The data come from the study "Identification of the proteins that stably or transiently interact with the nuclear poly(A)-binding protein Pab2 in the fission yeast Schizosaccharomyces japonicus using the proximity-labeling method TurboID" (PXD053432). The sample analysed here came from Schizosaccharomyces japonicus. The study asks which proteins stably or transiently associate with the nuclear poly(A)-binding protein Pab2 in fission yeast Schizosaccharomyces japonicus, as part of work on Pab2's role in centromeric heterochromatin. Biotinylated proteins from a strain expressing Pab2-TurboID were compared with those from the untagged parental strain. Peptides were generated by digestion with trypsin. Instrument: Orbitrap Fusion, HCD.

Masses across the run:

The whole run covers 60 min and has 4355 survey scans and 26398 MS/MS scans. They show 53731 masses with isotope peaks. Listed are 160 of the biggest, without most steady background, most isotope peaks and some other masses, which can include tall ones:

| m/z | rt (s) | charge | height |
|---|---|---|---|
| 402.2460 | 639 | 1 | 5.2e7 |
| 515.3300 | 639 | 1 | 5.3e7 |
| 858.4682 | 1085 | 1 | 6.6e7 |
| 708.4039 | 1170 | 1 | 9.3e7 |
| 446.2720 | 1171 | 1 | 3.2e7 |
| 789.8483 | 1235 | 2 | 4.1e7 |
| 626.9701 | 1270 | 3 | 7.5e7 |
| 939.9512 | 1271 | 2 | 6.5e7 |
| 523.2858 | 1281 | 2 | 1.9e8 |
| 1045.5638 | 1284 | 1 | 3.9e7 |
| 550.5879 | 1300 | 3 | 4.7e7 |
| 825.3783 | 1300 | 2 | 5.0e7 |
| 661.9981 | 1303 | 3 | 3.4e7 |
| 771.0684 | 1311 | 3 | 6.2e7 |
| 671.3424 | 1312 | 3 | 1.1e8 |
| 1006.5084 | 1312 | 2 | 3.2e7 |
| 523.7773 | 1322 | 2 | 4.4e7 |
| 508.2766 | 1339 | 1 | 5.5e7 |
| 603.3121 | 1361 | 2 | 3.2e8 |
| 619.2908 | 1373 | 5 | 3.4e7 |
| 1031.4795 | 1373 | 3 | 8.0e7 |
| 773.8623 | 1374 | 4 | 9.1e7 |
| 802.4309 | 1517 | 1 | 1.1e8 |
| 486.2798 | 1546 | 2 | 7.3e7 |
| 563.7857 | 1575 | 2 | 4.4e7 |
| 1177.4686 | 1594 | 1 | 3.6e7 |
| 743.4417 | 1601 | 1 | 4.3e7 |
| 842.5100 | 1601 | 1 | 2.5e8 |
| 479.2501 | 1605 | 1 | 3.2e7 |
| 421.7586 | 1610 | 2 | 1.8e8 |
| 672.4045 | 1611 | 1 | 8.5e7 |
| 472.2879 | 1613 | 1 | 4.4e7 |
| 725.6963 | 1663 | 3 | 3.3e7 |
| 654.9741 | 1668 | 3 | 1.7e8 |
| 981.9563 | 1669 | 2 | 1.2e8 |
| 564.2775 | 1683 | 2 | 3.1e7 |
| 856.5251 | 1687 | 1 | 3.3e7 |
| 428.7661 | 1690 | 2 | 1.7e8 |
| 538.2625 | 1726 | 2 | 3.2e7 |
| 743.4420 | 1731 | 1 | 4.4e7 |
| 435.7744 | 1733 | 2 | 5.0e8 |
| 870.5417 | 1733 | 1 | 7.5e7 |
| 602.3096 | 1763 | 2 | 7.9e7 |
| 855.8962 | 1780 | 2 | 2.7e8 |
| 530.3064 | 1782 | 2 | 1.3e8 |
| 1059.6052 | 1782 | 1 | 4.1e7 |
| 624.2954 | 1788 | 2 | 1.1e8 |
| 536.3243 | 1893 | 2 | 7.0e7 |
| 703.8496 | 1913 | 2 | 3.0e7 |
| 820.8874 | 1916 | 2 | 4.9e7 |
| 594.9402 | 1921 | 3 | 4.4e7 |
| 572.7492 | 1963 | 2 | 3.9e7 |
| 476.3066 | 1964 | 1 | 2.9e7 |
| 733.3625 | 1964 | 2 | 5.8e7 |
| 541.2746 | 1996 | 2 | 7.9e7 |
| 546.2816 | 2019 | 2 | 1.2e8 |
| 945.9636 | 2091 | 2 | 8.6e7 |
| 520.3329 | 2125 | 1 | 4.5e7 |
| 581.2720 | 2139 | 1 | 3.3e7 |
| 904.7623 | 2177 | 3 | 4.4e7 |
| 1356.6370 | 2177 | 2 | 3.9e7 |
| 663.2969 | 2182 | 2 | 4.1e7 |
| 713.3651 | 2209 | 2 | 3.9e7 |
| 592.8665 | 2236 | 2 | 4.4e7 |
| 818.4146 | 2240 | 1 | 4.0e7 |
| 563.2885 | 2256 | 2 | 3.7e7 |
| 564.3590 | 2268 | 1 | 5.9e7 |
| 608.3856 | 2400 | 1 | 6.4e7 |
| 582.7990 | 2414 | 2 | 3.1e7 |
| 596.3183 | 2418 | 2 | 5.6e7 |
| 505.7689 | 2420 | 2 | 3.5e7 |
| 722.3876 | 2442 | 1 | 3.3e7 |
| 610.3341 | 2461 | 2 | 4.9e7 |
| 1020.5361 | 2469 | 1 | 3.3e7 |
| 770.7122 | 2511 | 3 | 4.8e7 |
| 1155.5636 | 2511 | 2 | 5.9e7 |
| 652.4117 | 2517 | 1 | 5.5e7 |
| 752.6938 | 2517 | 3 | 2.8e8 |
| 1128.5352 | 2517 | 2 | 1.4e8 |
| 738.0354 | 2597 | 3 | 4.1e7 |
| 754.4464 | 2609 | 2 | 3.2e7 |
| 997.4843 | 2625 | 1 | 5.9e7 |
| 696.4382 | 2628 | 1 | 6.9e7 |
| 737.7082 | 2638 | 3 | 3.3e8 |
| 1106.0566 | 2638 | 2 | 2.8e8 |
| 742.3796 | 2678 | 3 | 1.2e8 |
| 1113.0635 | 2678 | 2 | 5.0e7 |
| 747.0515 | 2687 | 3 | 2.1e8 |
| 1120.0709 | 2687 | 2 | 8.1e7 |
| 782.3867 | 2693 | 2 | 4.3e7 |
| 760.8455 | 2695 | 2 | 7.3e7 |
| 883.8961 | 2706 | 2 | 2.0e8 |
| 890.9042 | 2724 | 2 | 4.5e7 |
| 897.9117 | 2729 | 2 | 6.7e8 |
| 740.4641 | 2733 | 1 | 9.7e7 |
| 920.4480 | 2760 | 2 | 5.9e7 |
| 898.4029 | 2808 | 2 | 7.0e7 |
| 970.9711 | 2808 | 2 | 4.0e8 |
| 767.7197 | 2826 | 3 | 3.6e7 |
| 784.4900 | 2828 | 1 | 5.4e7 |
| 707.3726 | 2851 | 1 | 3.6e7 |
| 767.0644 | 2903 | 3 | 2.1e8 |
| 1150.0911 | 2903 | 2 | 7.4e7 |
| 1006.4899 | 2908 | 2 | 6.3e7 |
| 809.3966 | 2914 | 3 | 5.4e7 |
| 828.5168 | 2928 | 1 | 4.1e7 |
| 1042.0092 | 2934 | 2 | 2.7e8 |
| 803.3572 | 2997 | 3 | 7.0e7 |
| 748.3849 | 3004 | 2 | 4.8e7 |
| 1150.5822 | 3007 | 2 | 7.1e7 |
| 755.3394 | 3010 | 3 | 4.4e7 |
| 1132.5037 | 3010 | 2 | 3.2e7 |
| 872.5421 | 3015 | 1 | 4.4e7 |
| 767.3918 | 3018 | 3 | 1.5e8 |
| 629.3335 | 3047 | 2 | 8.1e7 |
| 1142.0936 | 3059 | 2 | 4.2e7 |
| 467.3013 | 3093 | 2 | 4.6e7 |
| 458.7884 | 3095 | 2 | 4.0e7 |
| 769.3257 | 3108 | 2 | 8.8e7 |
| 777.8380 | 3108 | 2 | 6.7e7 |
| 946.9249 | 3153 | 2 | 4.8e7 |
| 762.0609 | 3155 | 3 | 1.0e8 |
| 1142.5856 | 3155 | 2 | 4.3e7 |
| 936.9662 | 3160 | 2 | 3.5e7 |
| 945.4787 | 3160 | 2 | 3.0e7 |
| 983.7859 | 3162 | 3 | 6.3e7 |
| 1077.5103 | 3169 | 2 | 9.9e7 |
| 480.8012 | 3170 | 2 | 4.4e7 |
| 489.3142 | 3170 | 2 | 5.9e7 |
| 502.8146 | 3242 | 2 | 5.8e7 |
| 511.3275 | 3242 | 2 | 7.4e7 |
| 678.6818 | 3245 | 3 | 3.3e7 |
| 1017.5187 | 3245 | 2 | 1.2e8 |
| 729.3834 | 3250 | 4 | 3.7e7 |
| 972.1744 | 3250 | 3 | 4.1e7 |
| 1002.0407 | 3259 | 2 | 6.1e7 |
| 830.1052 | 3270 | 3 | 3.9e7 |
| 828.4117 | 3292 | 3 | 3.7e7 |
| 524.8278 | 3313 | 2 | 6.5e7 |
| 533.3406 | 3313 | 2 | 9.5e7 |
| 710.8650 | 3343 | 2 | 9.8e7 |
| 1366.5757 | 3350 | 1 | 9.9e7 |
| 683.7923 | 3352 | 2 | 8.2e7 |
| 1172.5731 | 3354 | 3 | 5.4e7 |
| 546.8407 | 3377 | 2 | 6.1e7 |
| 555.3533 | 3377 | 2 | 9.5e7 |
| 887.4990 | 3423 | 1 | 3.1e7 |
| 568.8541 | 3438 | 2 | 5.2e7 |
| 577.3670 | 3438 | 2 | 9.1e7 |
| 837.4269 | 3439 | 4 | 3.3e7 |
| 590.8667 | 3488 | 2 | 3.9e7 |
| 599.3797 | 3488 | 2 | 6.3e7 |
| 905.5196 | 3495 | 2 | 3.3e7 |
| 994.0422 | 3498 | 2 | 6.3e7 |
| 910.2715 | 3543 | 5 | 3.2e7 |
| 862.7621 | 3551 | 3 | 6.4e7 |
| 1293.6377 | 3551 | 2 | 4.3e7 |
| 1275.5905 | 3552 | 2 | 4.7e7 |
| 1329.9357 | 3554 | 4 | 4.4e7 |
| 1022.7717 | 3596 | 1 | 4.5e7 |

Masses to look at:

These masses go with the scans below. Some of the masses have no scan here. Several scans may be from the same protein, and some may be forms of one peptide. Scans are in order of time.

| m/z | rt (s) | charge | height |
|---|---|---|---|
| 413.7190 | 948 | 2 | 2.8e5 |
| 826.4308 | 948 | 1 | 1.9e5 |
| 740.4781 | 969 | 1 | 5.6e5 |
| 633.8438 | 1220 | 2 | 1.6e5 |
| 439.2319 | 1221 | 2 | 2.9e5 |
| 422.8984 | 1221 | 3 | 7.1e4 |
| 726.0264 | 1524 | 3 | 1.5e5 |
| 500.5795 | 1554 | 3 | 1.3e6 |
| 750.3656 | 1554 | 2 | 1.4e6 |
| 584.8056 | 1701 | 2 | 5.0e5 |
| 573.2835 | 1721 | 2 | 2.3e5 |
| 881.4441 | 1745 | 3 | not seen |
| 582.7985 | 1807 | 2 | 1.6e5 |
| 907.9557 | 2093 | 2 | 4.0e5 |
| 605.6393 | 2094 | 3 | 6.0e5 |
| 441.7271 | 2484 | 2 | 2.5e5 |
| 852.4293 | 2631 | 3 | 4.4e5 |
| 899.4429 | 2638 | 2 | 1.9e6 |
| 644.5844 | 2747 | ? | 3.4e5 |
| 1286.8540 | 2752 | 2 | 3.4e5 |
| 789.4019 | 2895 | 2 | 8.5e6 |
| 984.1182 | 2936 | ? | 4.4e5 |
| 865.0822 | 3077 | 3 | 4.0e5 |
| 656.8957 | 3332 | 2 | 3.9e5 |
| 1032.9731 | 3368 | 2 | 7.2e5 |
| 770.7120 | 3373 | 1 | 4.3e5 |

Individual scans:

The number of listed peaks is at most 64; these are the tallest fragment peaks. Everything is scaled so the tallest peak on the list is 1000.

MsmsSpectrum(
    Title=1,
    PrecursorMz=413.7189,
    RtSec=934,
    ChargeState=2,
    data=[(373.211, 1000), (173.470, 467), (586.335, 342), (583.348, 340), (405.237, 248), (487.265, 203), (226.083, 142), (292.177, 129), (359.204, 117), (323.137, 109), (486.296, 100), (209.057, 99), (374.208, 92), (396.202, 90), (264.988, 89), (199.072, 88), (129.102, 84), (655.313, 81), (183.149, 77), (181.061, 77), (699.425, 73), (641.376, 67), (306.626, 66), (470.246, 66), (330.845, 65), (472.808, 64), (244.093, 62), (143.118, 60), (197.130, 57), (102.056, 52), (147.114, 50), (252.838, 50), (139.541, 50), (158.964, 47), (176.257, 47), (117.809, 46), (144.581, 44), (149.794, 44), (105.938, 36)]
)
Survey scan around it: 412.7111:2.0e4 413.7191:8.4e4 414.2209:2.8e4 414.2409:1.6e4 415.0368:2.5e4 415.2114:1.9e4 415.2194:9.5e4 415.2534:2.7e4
ID: ENPLPEK
Match probability: 90%
From: 60S ribosomal protein L5 (rpl5b, B6K5U0)
Assigned peaks: 147.11 [y1 +K], 373.21 [y3 +PE], 486.30 [y4 +L], 583.35 [y5 +P], 292.18 [y5++], 244.09 [b2 +EN], 129.10 [y1-H2O], 226.08 [b2-H2O], 323.14 [b3-H2O], 102.06 [a1]

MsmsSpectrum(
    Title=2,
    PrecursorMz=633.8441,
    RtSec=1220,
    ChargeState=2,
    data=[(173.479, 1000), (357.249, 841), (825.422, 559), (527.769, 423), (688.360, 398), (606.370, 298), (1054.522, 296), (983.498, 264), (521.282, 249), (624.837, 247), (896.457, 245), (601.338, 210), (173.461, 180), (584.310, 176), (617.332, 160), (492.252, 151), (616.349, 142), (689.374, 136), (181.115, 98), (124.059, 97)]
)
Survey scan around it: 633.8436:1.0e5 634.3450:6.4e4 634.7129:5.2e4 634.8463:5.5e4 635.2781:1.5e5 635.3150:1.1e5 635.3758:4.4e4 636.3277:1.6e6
ID: VLASAHSSELPR
Match probability: 99%
From: 60S ribosomal protein L5 (rpl5b, B6K5U0)
Assigned peaks: 601.34 [y5], 688.36 [y6 +S], 825.42 [y7 +H], 896.46 [y8 +A], 983.50 [y9 +S], 492.25 [y9++], 1054.52 [y10 +A], 527.77 [y10++], 584.31 [y11++ +L], 624.84 [precursor-H2O++]

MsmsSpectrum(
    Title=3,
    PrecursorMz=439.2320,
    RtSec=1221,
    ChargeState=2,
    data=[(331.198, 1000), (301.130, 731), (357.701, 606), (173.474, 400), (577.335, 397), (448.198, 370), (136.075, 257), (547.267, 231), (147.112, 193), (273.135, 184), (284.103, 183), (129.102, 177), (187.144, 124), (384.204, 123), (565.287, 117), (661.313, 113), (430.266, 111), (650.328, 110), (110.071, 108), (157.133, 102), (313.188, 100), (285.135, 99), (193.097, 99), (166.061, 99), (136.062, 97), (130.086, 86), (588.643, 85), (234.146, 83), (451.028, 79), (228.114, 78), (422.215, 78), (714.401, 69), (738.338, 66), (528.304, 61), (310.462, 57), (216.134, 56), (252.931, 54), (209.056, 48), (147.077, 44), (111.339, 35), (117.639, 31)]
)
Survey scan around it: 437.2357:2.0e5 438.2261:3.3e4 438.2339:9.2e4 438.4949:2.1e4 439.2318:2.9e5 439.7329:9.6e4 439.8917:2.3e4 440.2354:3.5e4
ID: YHFVPSK
Match probability: 99%
From: CwfJ family protein (mug161, B6JX79)
Assigned peaks: 147.11 [y1 +K], 234.15 [y2 +S], 331.20 [y3 +P], 430.27 [y4 +V], 577.34 [y5 +F], 357.70 [y6++ +H], 301.13 [b2 +YH], 448.20 [b3 +F], 547.27 [b4 +V], 129.10 [y1-H2O], 130.09 [y1-NH3], 216.13 [y2-H2O], 313.19 [y3-H2O], 273.14 [a2], 285.14 [int(HF)], 384.20 [int(HFV)], 110.07 [immonium H], 136.08 [immonium Y]

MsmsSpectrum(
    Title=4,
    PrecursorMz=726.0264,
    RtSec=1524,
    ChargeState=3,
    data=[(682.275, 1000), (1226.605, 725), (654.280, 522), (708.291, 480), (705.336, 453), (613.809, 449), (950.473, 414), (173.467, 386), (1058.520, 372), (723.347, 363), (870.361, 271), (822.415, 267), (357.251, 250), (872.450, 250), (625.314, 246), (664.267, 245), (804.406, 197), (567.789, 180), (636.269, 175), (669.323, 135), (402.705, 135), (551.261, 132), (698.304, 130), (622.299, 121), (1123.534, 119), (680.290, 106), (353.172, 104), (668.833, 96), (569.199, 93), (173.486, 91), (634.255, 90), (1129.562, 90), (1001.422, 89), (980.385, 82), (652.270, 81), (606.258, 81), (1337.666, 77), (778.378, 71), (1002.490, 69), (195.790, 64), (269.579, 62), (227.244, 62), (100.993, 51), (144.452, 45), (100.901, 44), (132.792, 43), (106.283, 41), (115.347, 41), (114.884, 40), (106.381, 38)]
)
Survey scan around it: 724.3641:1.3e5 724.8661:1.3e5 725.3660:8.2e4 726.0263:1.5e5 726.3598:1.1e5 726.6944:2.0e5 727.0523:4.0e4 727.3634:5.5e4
ID: HVQADATVQPAGESNQADPLK
Match probability: 90%
From: Uncharacterized protein (SJAG_00843, B6JWR6)
Assigned peaks: 357.25 [y3 +PLK], 872.45 [y8], 1058.52 [y10 +GE], 1129.56 [y11 +A], 1226.61 [y12 +P], 613.81 [y12++], 551.26 [b5], 622.30 [b6 +A], 723.35 [b7 +T], 822.42 [b8 +V], 950.47 [b9 +Q], 668.83 [y13-H2O++], 669.32 [y13-NH3++], 705.34 [b7-H2O], 353.17 [b7-H2O++], 804.41 [b8-H2O], 402.71 [b8-H2O++]

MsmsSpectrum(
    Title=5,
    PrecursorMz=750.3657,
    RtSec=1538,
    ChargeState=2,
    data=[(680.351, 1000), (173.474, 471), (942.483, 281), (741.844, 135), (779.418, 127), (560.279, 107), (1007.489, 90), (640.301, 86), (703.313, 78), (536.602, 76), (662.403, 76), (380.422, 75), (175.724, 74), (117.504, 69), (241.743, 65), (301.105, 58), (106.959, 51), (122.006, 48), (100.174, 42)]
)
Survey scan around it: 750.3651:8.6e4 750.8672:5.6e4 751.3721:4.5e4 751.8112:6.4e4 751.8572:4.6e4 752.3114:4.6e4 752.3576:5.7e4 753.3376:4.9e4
ID: GASDGGLYVPHSPSR
Match probability: 60%
From: 60S ribosomal protein L5 (rpl5b, B6K5U0), if the peptide is right
Assigned peaks: 680.35 [y6], 779.42 [y7 +V], 942.48 [y8 +Y], 703.31 [b8-H2O], 741.84 [precursor-NH3++]

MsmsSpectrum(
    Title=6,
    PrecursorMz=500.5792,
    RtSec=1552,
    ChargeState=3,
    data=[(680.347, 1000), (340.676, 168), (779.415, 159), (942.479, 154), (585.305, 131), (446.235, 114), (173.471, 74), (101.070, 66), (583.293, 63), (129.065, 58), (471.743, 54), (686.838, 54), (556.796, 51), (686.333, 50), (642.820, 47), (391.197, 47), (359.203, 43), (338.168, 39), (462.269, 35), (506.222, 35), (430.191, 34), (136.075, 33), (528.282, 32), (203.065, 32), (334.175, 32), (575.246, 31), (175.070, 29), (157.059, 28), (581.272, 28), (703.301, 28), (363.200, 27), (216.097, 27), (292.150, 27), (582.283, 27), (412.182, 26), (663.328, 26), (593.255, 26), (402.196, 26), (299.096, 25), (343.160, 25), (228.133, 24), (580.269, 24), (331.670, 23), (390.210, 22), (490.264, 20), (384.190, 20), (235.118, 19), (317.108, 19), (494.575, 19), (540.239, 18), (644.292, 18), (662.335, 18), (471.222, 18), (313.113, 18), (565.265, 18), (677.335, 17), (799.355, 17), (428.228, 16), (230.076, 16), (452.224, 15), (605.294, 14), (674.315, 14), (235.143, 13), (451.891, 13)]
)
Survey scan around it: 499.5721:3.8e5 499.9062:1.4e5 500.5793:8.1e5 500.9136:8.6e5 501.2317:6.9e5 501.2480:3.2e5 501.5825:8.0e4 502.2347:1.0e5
ID: GASDGGLYVPHSPSR
Match probability: 99%
From: 60S ribosomal protein L5 (rpl5b, B6K5U0)
Assigned peaks: 359.20 [y3 +PSR], 446.24 [y4 +S], 583.29 [y5 +H], 292.15 [y5++], 680.35 [y6 +P], 340.68 [y6++], 779.42 [y7 +V], 390.21 [y7++], 942.48 [y8 +Y], 471.74 [y8++], 528.28 [y9++ +L], 556.80 [y10++ +G], 585.31 [y11++ +G], 642.82 [y12++ +D], 686.33 [y13++ +S], 129.07 [b2 +GA], 216.10 [b3 +S], 428.23 [y4-H2O], 662.34 [y6-H2O], 331.67 [y6-H2O++], 677.34 [y13-H2O++], 313.11 [b4-H2O], 540.24 [b7-H2O], 703.30 [b8-H2O], 101.07 [a2], 494.58 [precursor-H2O+++], 175.07 [int(SD-CO)], 203.07 [int(SD)], 228.13 [int(GGL)], 230.08 [int(DGG)], 235.12 [int(PH)], 317.11 [int(SDGG)], 334.18 [int(GLY)], 343.16 [int(DGGL)], 391.20 [int(GGLY)], 136.08 [immonium Y], 686.84 [y13++ iso1]

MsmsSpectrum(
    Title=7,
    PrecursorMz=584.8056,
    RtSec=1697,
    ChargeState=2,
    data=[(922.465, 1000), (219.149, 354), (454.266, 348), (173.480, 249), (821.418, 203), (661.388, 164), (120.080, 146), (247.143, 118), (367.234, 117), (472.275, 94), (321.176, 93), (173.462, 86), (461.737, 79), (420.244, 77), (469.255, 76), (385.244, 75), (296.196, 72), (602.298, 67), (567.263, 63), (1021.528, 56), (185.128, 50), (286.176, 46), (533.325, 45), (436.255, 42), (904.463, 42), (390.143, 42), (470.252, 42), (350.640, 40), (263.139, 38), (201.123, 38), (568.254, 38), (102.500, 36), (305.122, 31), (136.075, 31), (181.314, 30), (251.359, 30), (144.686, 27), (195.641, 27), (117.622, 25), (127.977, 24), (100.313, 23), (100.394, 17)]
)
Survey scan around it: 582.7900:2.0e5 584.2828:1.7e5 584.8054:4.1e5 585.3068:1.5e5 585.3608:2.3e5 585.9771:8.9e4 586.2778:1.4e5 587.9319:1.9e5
ID: FVTC(cam)QIVSSK
Match probability: 99%
From: 60S ribosomal protein L5 (rpl5b, B6K5U0)
Assigned peaks: 321.18 [y3 +SSK], 420.24 [y4 +V], 533.33 [y5 +I], 661.39 [y6 +Q], 821.42 [y7 +C(cam)], 922.47 [y8 +T], 461.74 [y8++], 1021.53 [y9 +V], 247.14 [b2 +FV], 904.46 [y8-H2O], 219.15 [a2], 201.12 [int(VT)], 390.14 [int(TC(cam)Q)], 120.08 [immonium F]

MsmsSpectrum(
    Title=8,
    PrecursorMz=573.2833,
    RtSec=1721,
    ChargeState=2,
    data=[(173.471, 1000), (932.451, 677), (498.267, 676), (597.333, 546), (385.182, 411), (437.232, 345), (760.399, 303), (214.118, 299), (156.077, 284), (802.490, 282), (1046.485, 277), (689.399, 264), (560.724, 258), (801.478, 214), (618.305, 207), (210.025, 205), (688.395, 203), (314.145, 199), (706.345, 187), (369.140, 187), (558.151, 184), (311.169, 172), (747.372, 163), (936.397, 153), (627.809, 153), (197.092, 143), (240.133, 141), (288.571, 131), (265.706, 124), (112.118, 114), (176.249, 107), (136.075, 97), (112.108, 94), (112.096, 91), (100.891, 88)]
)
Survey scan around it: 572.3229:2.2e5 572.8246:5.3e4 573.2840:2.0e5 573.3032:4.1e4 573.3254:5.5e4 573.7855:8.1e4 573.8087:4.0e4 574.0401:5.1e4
ID: VNGDYVLASAH
Match probability: 99%
From: 60S ribosomal protein L5 (rpl5b, B6K5U0)
Assigned peaks: 156.08 [y1 +H], 314.15 [y3 +SA], 385.18 [y4 +A], 498.27 [y5 +L], 597.33 [y6 +V], 760.40 [y7 +Y], 932.45 [y9 +GD], 1046.49 [y10 +N], 214.12 [b2 +VN], 197.09 [b2-NH3], 369.14 [b4-NH3], 136.08 [immonium Y]

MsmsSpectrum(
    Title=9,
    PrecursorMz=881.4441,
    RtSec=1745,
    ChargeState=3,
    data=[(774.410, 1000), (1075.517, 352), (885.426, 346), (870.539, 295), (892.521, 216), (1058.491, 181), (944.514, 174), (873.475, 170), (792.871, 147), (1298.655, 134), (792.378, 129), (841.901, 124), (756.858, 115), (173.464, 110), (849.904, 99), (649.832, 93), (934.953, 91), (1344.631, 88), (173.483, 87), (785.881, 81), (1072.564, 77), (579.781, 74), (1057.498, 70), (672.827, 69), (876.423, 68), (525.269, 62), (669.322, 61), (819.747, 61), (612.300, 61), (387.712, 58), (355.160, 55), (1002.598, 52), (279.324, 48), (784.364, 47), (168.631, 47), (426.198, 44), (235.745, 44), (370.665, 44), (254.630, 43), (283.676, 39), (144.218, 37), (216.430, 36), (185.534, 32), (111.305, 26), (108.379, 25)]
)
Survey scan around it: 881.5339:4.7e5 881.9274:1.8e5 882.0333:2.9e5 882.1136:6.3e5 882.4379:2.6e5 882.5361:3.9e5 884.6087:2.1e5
ID: SVPIHNTHTVEEPEQAVPNVSTTR
Match probability: 60%
From: Uncharacterized protein (SJAG_00843, B6JWR6), if the peptide is right
Assigned peaks: 774.41 [y7], 387.71 [y7++], 873.48 [y8 +V], 944.51 [y9 +A], 1072.56 [y10 +Q], 1298.66 [y12 +PE], 649.83 [y12++], 1344.63 [b12], 672.83 [b12++], 785.88 [b14++ +PE], 849.90 [b15++ +Q], 885.43 [b16++ +A], 934.95 [b17++ +V], 876.42 [b16-H2O++], 355.16 [int(PEQ)], 426.20 [int(PEQA)]

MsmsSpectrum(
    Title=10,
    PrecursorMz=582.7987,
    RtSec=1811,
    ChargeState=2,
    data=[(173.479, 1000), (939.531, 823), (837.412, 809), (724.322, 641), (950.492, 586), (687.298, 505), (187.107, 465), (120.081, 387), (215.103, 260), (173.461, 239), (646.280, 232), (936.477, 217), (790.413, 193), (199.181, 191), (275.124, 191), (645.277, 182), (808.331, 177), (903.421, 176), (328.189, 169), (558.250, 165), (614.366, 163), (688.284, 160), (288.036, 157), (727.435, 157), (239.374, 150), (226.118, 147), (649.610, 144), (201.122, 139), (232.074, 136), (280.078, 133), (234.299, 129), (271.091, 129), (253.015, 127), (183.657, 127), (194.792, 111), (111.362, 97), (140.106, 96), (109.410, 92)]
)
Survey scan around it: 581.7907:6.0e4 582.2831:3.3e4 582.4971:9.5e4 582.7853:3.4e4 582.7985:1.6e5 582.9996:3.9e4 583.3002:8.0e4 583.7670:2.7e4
ID: DVILDNNAYK
Match probability: 90%
From: Uncharacterized protein (SJAG_00843, B6JWR6)
Assigned peaks: 724.32 [y6], 837.41 [y7 +L], 950.49 [y8 +I], 215.10 [b2 +DV], 328.19 [b3 +I], 187.11 [a2]

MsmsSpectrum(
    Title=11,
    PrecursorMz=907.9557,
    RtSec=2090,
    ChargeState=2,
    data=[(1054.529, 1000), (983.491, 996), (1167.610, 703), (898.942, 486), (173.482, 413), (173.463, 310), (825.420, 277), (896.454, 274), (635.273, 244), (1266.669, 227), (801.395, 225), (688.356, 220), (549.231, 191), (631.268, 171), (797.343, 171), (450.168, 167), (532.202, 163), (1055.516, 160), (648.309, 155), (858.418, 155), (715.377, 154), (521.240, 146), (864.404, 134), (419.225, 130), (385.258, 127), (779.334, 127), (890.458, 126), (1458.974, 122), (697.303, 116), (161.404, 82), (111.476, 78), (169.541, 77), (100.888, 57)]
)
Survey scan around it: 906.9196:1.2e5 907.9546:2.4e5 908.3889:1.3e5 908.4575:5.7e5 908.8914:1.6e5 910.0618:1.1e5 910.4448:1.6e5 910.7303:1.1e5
Against scan 2, this peptide measures about 548.22 Da heavier. Recurring here: that scan's y6, y7, y8, y9 and y10. Moved by the same mass, divided by the ion's charge: scan 2's y11++ to 858.42 (y16++ here).
ID: VNGDYVLASAHSSELPR
Match probability: 99%
From: 60S ribosomal protein L5 (rpl5b, B6K5U0)
Assigned peaks: 385.26 [y3 +LPR], 688.36 [y6 +SSE], 825.42 [y7 +H], 896.45 [y8 +A], 983.49 [y9 +S], 1054.53 [y10 +A], 1167.61 [y11 +L], 1266.67 [y12 +V], 715.38 [y13++ +Y], 801.40 [y15++ +GD], 858.42 [y16++ +N], 549.23 [b5], 648.31 [b6 +V], 532.20 [b5-NH3], 631.27 [b6-NH3], 898.94 [precursor-H2O++]

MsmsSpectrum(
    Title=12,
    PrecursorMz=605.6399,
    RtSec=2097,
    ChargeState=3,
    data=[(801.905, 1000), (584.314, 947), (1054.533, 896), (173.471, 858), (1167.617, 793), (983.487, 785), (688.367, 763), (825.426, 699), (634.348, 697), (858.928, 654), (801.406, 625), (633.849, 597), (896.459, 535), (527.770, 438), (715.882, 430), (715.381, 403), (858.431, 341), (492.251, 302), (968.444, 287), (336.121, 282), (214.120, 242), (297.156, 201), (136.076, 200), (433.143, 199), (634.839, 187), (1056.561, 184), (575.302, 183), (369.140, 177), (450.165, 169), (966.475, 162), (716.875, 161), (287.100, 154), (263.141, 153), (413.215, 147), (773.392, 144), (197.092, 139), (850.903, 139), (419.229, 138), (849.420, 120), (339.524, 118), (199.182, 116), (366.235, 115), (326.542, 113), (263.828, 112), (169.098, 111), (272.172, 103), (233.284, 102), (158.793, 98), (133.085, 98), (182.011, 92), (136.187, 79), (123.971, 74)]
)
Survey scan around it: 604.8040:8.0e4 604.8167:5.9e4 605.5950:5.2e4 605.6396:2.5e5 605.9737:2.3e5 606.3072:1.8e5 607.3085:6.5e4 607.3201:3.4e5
Same neutral mass as scan 11, at another charge and at about the same time. Shared peaks include that scan's y7, y8, y9, y10, y11, y13++, y15++ and y16++.
ID: VNGDYVLASAHSSELPR
Match probability: 99%
From: 60S ribosomal protein L5 (rpl5b, B6K5U0)
Assigned peaks: 272.17 [y2 +PR], 688.37 [y6], 825.43 [y7 +H], 413.22 [y7++], 896.46 [y8 +A], 983.49 [y9 +S], 492.25 [y9++], 1054.53 [y10 +A], 527.77 [y10++], 1167.62 [y11 +L], 584.31 [y11++], 633.85 [y12++ +V], 715.38 [y13++ +Y], 801.41 [y15++ +GD], 858.43 [y16++ +N], 214.12 [b2 +VN], 966.48 [y9-NH3], 575.30 [y11-H2O++], 849.42 [y16-H2O++], 197.09 [b2-NH3], 369.14 [b4-NH3], 263.14 [int(YV)], 287.10 [int(NGD)], 336.12 [int(GDY)], 450.17 [int(NGDY)], 136.08 [immonium Y], 634.35 [y12++ iso1], 715.88 [y13++ iso1], 801.91 [y15++ iso1], 858.93 [y16++ iso1]

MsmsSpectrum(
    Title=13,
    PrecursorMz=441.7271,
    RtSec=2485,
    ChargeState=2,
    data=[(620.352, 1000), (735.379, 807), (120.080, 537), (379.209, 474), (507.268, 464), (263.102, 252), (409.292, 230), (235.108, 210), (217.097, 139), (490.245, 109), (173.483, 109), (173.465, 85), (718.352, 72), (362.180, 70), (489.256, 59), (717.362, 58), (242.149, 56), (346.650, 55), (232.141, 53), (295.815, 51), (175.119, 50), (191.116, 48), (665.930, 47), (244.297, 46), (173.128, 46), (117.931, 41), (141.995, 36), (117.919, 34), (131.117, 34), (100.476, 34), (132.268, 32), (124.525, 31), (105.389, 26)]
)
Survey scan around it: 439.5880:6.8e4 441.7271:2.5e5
ID: FDLQFGR
Match probability: 99%
From: CwfJ family protein (mug161, B6JX79)
Assigned peaks: 175.12 [y1 +R], 232.14 [y2 +G], 379.21 [y3 +F], 507.27 [y4 +Q], 620.35 [y5 +L], 735.38 [y6 +D], 263.10 [b2 +FD], 362.18 [y3-NH3], 489.26 [y4-H2O], 490.25 [y4-NH3], 717.36 [y6-H2O], 718.35 [y6-NH3], 235.11 [a2], 242.15 [int(LQ)], 120.08 [immonium F]

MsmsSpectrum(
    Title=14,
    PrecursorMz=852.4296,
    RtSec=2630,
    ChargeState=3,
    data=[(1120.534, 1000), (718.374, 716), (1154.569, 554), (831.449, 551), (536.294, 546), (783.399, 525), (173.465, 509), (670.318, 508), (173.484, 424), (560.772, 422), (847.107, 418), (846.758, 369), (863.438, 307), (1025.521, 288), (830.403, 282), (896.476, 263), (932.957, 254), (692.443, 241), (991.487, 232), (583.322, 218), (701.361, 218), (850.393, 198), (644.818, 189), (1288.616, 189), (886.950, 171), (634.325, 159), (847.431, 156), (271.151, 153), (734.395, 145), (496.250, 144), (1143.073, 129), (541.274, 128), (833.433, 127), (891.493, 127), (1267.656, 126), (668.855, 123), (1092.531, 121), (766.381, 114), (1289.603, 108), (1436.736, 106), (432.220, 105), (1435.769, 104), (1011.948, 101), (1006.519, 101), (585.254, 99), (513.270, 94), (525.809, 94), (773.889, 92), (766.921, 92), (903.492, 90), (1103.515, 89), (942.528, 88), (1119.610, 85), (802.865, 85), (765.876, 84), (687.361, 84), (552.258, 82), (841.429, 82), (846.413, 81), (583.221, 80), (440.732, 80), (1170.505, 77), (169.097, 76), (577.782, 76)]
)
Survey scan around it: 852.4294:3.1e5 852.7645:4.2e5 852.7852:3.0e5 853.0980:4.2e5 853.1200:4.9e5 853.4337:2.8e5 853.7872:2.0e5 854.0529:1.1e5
ID: NRPPAPTEQEPAIEELLEEQHK
Match probability: 99%
From: Uncharacterized protein (SJAG_00843, B6JWR6)
Assigned peaks: 541.27 [y4], 670.32 [y5 +E], 783.40 [y6 +L], 896.48 [y7 +L], 1025.52 [y8 +E], 513.27 [y8++], 1154.57 [y9 +E], 577.78 [y9++], 1267.66 [y10 +I], 634.33 [y10++], 1435.77 [y12 +PA], 718.37 [y12++], 1143.07 [y20++], 271.15 [b2 +NR], 536.29 [b5 +PPA], 734.40 [b7 +PT], 863.44 [b8 +E], 432.22 [b8++], 991.49 [b9 +Q], 496.25 [b9++], 1120.53 [b10 +E], 560.77 [b10++], 1288.62 [b12 +PA], 644.82 [b12++], 701.36 [b13++ +I], 765.88 [b14++ +E], 830.40 [b15++ +E], 886.95 [b16++ +L], 766.38 [y6-NH3], 773.89 [y13-H2O++], 1103.52 [b10-NH3], 552.26 [b10-NH3++], 846.41 [precursor-H2O+++], 846.76 [precursor-NH3+++], 169.10 [int(PA)], 585.25 [int(PTEQE)]

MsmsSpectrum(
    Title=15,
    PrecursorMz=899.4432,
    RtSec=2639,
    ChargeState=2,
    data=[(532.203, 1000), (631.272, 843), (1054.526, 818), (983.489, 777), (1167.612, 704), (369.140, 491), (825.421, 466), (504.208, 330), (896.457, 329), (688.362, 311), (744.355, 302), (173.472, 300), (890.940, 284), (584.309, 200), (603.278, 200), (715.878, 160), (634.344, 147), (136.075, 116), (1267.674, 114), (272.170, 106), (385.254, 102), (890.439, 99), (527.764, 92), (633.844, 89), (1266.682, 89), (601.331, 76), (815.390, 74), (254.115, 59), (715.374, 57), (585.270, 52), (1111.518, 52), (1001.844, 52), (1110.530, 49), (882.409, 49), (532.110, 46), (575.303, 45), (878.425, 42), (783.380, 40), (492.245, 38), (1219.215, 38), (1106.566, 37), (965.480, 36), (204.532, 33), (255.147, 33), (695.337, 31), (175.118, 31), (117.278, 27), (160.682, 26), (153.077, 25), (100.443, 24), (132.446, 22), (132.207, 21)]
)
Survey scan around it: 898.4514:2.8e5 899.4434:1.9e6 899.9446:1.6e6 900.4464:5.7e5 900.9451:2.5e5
Relative to scan 11, the neutral mass is about 17.02 Da lighter. Shared peaks include scan 11's y6, y7, y8, y9, y10, y11, y12 and y13++. Shifted by that mass: that scan's b5 to 532.20, b6 to 631.27.
ID: VN(-nh3)GDYVLASAHSSELPR
Match probability: 70%
From: 60S ribosomal protein L5 (rpl5b, B6K5U0), if the peptide is right
Assigned peaks: 175.12 [y1 +R], 272.17 [y2 +P], 385.25 [y3 +L], 601.33 [y5 +SE], 688.36 [y6 +S], 825.42 [y7 +H], 896.46 [y8 +A], 983.49 [y9 +S], 492.25 [y9++], 1054.53 [y10 +A], 527.76 [y10++], 1167.61 [y11 +L], 584.31 [y11++], 1266.68 [y12 +V], 633.84 [y12++], 715.37 [y13++ +Y], 254.12 [b3 +VN(-nh3)G], 369.14 [b4 +D], 532.20 [b5 +Y], 631.27 [b6 +V], 744.36 [b7 +L], 815.39 [b8 +A], 1110.53 [b11 +SAH], 255.15 [y2-NH3], 965.48 [y9-H2O], 575.30 [y11-H2O++], 504.21 [a5], 603.28 [a6], 890.44 [precursor-H2O++], 136.08 [immonium Y]

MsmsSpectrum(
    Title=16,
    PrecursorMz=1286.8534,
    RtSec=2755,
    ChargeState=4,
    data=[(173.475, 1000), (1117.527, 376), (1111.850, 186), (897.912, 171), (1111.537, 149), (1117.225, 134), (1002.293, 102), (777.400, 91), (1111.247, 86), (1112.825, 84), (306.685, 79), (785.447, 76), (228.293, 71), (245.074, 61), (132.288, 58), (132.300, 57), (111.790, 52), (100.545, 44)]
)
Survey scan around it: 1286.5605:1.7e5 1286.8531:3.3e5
ID: no reliable match

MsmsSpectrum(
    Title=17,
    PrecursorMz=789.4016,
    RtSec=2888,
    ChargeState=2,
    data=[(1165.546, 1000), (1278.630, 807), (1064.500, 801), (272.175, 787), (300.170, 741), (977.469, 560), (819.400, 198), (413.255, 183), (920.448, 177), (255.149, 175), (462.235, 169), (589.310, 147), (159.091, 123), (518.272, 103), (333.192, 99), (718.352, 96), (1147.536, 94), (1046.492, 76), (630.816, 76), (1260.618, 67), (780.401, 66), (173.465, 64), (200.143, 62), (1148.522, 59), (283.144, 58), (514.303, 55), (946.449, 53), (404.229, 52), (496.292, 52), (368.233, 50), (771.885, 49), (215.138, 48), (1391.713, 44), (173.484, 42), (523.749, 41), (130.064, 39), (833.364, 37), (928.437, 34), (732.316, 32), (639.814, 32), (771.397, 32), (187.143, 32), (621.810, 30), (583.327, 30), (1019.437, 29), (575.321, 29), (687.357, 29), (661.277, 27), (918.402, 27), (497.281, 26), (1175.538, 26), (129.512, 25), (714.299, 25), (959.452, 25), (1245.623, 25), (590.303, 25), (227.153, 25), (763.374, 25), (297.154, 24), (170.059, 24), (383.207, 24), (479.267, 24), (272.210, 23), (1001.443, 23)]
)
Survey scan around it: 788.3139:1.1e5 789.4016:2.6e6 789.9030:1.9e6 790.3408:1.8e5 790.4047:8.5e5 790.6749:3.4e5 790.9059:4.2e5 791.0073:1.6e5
ID: WIITC(cam)PFASHAFK
Match probability: 75%
Assigned peaks: 589.31 [y5], 1064.50 [y9], 1165.55 [y10 +T], 1278.63 [y11 +I], 639.81 [y11++], 1391.71 [y12 +I], 300.17 [b2 +WI], 413.26 [b3 +I], 514.30 [b4 +T], 1046.49 [y9-H2O], 523.75 [y9-H2O++], 1147.54 [y10-H2O], 1148.52 [y10-NH3], 1260.62 [y11-H2O], 630.82 [y11-H2O++], 687.36 [y12-H2O++], 496.29 [b4-H2O], 272.18 [a2], 780.40 [precursor-H2O++], 187.14 [int(IT-CO)], 215.14 [int(IT)], 159.09 [immonium W]

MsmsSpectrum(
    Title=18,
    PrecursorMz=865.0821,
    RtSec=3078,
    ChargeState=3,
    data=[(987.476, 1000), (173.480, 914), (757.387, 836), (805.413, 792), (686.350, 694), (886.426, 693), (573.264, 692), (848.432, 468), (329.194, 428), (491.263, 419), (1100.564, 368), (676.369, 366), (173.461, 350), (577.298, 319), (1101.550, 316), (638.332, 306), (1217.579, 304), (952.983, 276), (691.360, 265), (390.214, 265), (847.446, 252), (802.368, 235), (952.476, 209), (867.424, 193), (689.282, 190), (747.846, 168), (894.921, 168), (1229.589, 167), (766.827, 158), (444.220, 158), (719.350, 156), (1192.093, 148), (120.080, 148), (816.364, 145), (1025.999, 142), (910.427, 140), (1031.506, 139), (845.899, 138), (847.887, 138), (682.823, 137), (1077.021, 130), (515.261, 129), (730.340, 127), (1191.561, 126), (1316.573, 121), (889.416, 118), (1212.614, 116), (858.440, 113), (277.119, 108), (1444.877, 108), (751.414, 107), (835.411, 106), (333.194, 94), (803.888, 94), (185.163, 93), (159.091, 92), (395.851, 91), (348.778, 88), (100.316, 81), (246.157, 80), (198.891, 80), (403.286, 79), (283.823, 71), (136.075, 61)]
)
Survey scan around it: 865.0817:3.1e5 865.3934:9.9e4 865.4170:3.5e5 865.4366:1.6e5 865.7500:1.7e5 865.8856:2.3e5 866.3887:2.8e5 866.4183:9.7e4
ID: KYEGVVEPEGEFELTEAIEDGPR
Match probability: 99%
From: 60S ribosomal protein L5 (rpl5b, B6K5U0)
Assigned peaks: 329.19 [y3 +GPR], 444.22 [y4 +D], 573.26 [y5 +E], 686.35 [y6 +I], 757.39 [y7 +A], 886.43 [y8 +E], 987.48 [y9 +T], 1100.56 [y10 +L], 894.92 [y16++], 577.30 [b5], 676.37 [b6 +V], 805.41 [b7 +E], 1031.51 [b9 +PE], 1217.58 [b11 +GE], 682.82 [b12++ +F], 803.89 [b14++ +EL], 845.90 [b15-NH3++], 910.43 [b16-NH3++], 277.12 [int(EF)], 689.28 [int(PEGEFE)], 120.08 [immonium F], 136.08 [immonium Y]

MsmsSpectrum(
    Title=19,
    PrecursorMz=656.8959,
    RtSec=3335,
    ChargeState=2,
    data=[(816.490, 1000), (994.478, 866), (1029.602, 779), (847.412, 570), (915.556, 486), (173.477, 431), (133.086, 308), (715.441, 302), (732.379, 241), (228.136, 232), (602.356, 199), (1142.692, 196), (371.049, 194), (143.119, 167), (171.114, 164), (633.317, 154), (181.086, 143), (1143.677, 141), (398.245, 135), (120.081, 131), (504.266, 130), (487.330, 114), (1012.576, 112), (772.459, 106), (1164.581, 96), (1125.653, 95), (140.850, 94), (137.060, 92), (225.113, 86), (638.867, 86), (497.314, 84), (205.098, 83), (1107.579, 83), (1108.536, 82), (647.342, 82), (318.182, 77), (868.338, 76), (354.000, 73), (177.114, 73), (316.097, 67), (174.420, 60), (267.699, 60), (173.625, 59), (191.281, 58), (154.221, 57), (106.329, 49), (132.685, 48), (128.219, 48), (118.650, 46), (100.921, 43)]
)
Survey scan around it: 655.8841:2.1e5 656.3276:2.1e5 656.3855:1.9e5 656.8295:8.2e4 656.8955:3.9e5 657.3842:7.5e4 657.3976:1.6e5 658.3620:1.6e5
ID: AVINVTIDNLLK
Match probability: 99%
From: N-acetyl-gamma-glutamyl-phosphate reductase/acetylglutamate kinase (arg11, B6JW66)
Assigned peaks: 487.33 [y4], 602.36 [y5 +D], 715.44 [y6 +I], 816.49 [y7 +T], 915.56 [y8 +V], 1029.60 [y9 +N], 1142.69 [y10 +I], 171.11 [b2 +AV], 398.25 [b4 +IN], 497.31 [b5 +V], 1012.58 [y9-NH3], 1125.65 [y10-NH3], 143.12 [a2], 228.14 [int(IN)]

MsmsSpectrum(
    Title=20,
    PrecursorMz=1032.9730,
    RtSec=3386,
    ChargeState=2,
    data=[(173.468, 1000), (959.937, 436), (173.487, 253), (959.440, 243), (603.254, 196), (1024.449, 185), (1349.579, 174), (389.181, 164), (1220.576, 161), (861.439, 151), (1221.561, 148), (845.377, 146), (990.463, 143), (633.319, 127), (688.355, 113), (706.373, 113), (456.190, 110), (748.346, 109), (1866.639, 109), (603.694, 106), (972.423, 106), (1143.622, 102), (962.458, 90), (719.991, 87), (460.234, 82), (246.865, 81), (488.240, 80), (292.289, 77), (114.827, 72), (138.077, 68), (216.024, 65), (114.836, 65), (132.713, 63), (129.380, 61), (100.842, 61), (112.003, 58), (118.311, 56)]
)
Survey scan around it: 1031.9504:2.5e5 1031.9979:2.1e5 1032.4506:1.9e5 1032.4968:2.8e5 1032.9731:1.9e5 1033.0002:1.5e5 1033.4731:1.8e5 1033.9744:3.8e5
ID: FPGWDIETEELDDETLR
Match probability: 90%
From: 60S ribosomal protein L5 (rpl5b, B6K5U0)
Assigned peaks: 633.32 [y5], 748.35 [y6 +D], 861.44 [y7 +L], 990.46 [y8 +E], 1220.58 [y10 +TE], 959.44 [y16++], 603.25 [b5], 845.38 [b7 +IE], 1024.45 [precursor-NH3++], 456.19 [int(PGWD)], 959.94 [y16++ iso1]

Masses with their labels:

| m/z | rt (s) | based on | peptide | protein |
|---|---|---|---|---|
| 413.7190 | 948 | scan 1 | ENPLPEK | rpl5b |
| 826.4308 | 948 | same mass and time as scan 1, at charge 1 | ENPLPEK | rpl5b |
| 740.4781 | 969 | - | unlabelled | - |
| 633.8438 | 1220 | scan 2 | VLASAHSSELPR | rpl5b |
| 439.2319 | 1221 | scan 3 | YHFVPSK | mug161 |
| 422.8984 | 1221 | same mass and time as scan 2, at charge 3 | VLASAHSSELPR | rpl5b |
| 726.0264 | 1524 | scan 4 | HVQADATVQPAGESNQADPLK | Uncharacterized protein (B6JWR6) |
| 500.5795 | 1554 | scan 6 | GASDGGLYVPHSPSR | rpl5b |
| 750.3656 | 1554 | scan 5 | GASDGGLYVPHSPSR (uncertain) | rpl5b, if the peptide is right |
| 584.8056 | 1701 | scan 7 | FVTC(cam)QIVSSK | rpl5b |
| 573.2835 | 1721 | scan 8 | VNGDYVLASAH | rpl5b |
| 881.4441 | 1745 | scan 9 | SVPIHNTHTVEEPEQAVPNVSTTR (uncertain) | Uncharacterized protein (B6JWR6), if the peptide is right |
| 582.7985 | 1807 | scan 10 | DVILDNNAYK | Uncharacterized protein (B6JWR6) |
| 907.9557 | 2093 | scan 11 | VNGDYVLASAHSSELPR | rpl5b |
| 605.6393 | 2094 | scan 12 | VNGDYVLASAHSSELPR | rpl5b |
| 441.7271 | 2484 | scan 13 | FDLQFGR | mug161 |
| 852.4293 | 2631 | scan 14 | NRPPAPTEQEPAIEELLEEQHK | Uncharacterized protein (B6JWR6) |
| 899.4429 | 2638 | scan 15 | VN(-nh3)GDYVLASAHSSELPR (uncertain) | rpl5b, if the peptide is right |
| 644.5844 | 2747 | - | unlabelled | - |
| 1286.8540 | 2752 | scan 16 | unlabelled | - |
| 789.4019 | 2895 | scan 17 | WIITC(cam)PFASHAFK (uncertain) | - |
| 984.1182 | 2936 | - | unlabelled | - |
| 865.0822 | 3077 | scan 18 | KYEGVVEPEGEFELTEAIEDGPR | rpl5b |
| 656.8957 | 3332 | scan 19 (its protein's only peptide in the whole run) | AVINVTIDNLLK | arg11 (rests on one peptide) |
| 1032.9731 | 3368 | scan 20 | FPGWDIETEELDDETLR | rpl5b |
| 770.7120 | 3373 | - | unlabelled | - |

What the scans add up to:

- Scans 1, 2, 6, 7, 8, 11, 12, 18 and 20: 8 peptides of 60S ribosomal protein L5 (rpl5b, B6K5U0). These scans cover residues 58-84, 117-139, 164-195 and 248-254 of its 293 residues. Scans 5 and 15 may belong here too.
- Scans 3 and 13: 2 peptides of CwfJ family protein (mug161, B6JX79). These scans cover residues 196-202 and 473-479 of its 523 residues.
- Scans 4, 10 and 14: 3 peptides of Uncharacterized protein (SJAG_00843, B6JWR6). These scans cover residues 7-27, 472-493 and 670-679 of its 869 residues. Scan 9 may belong here too.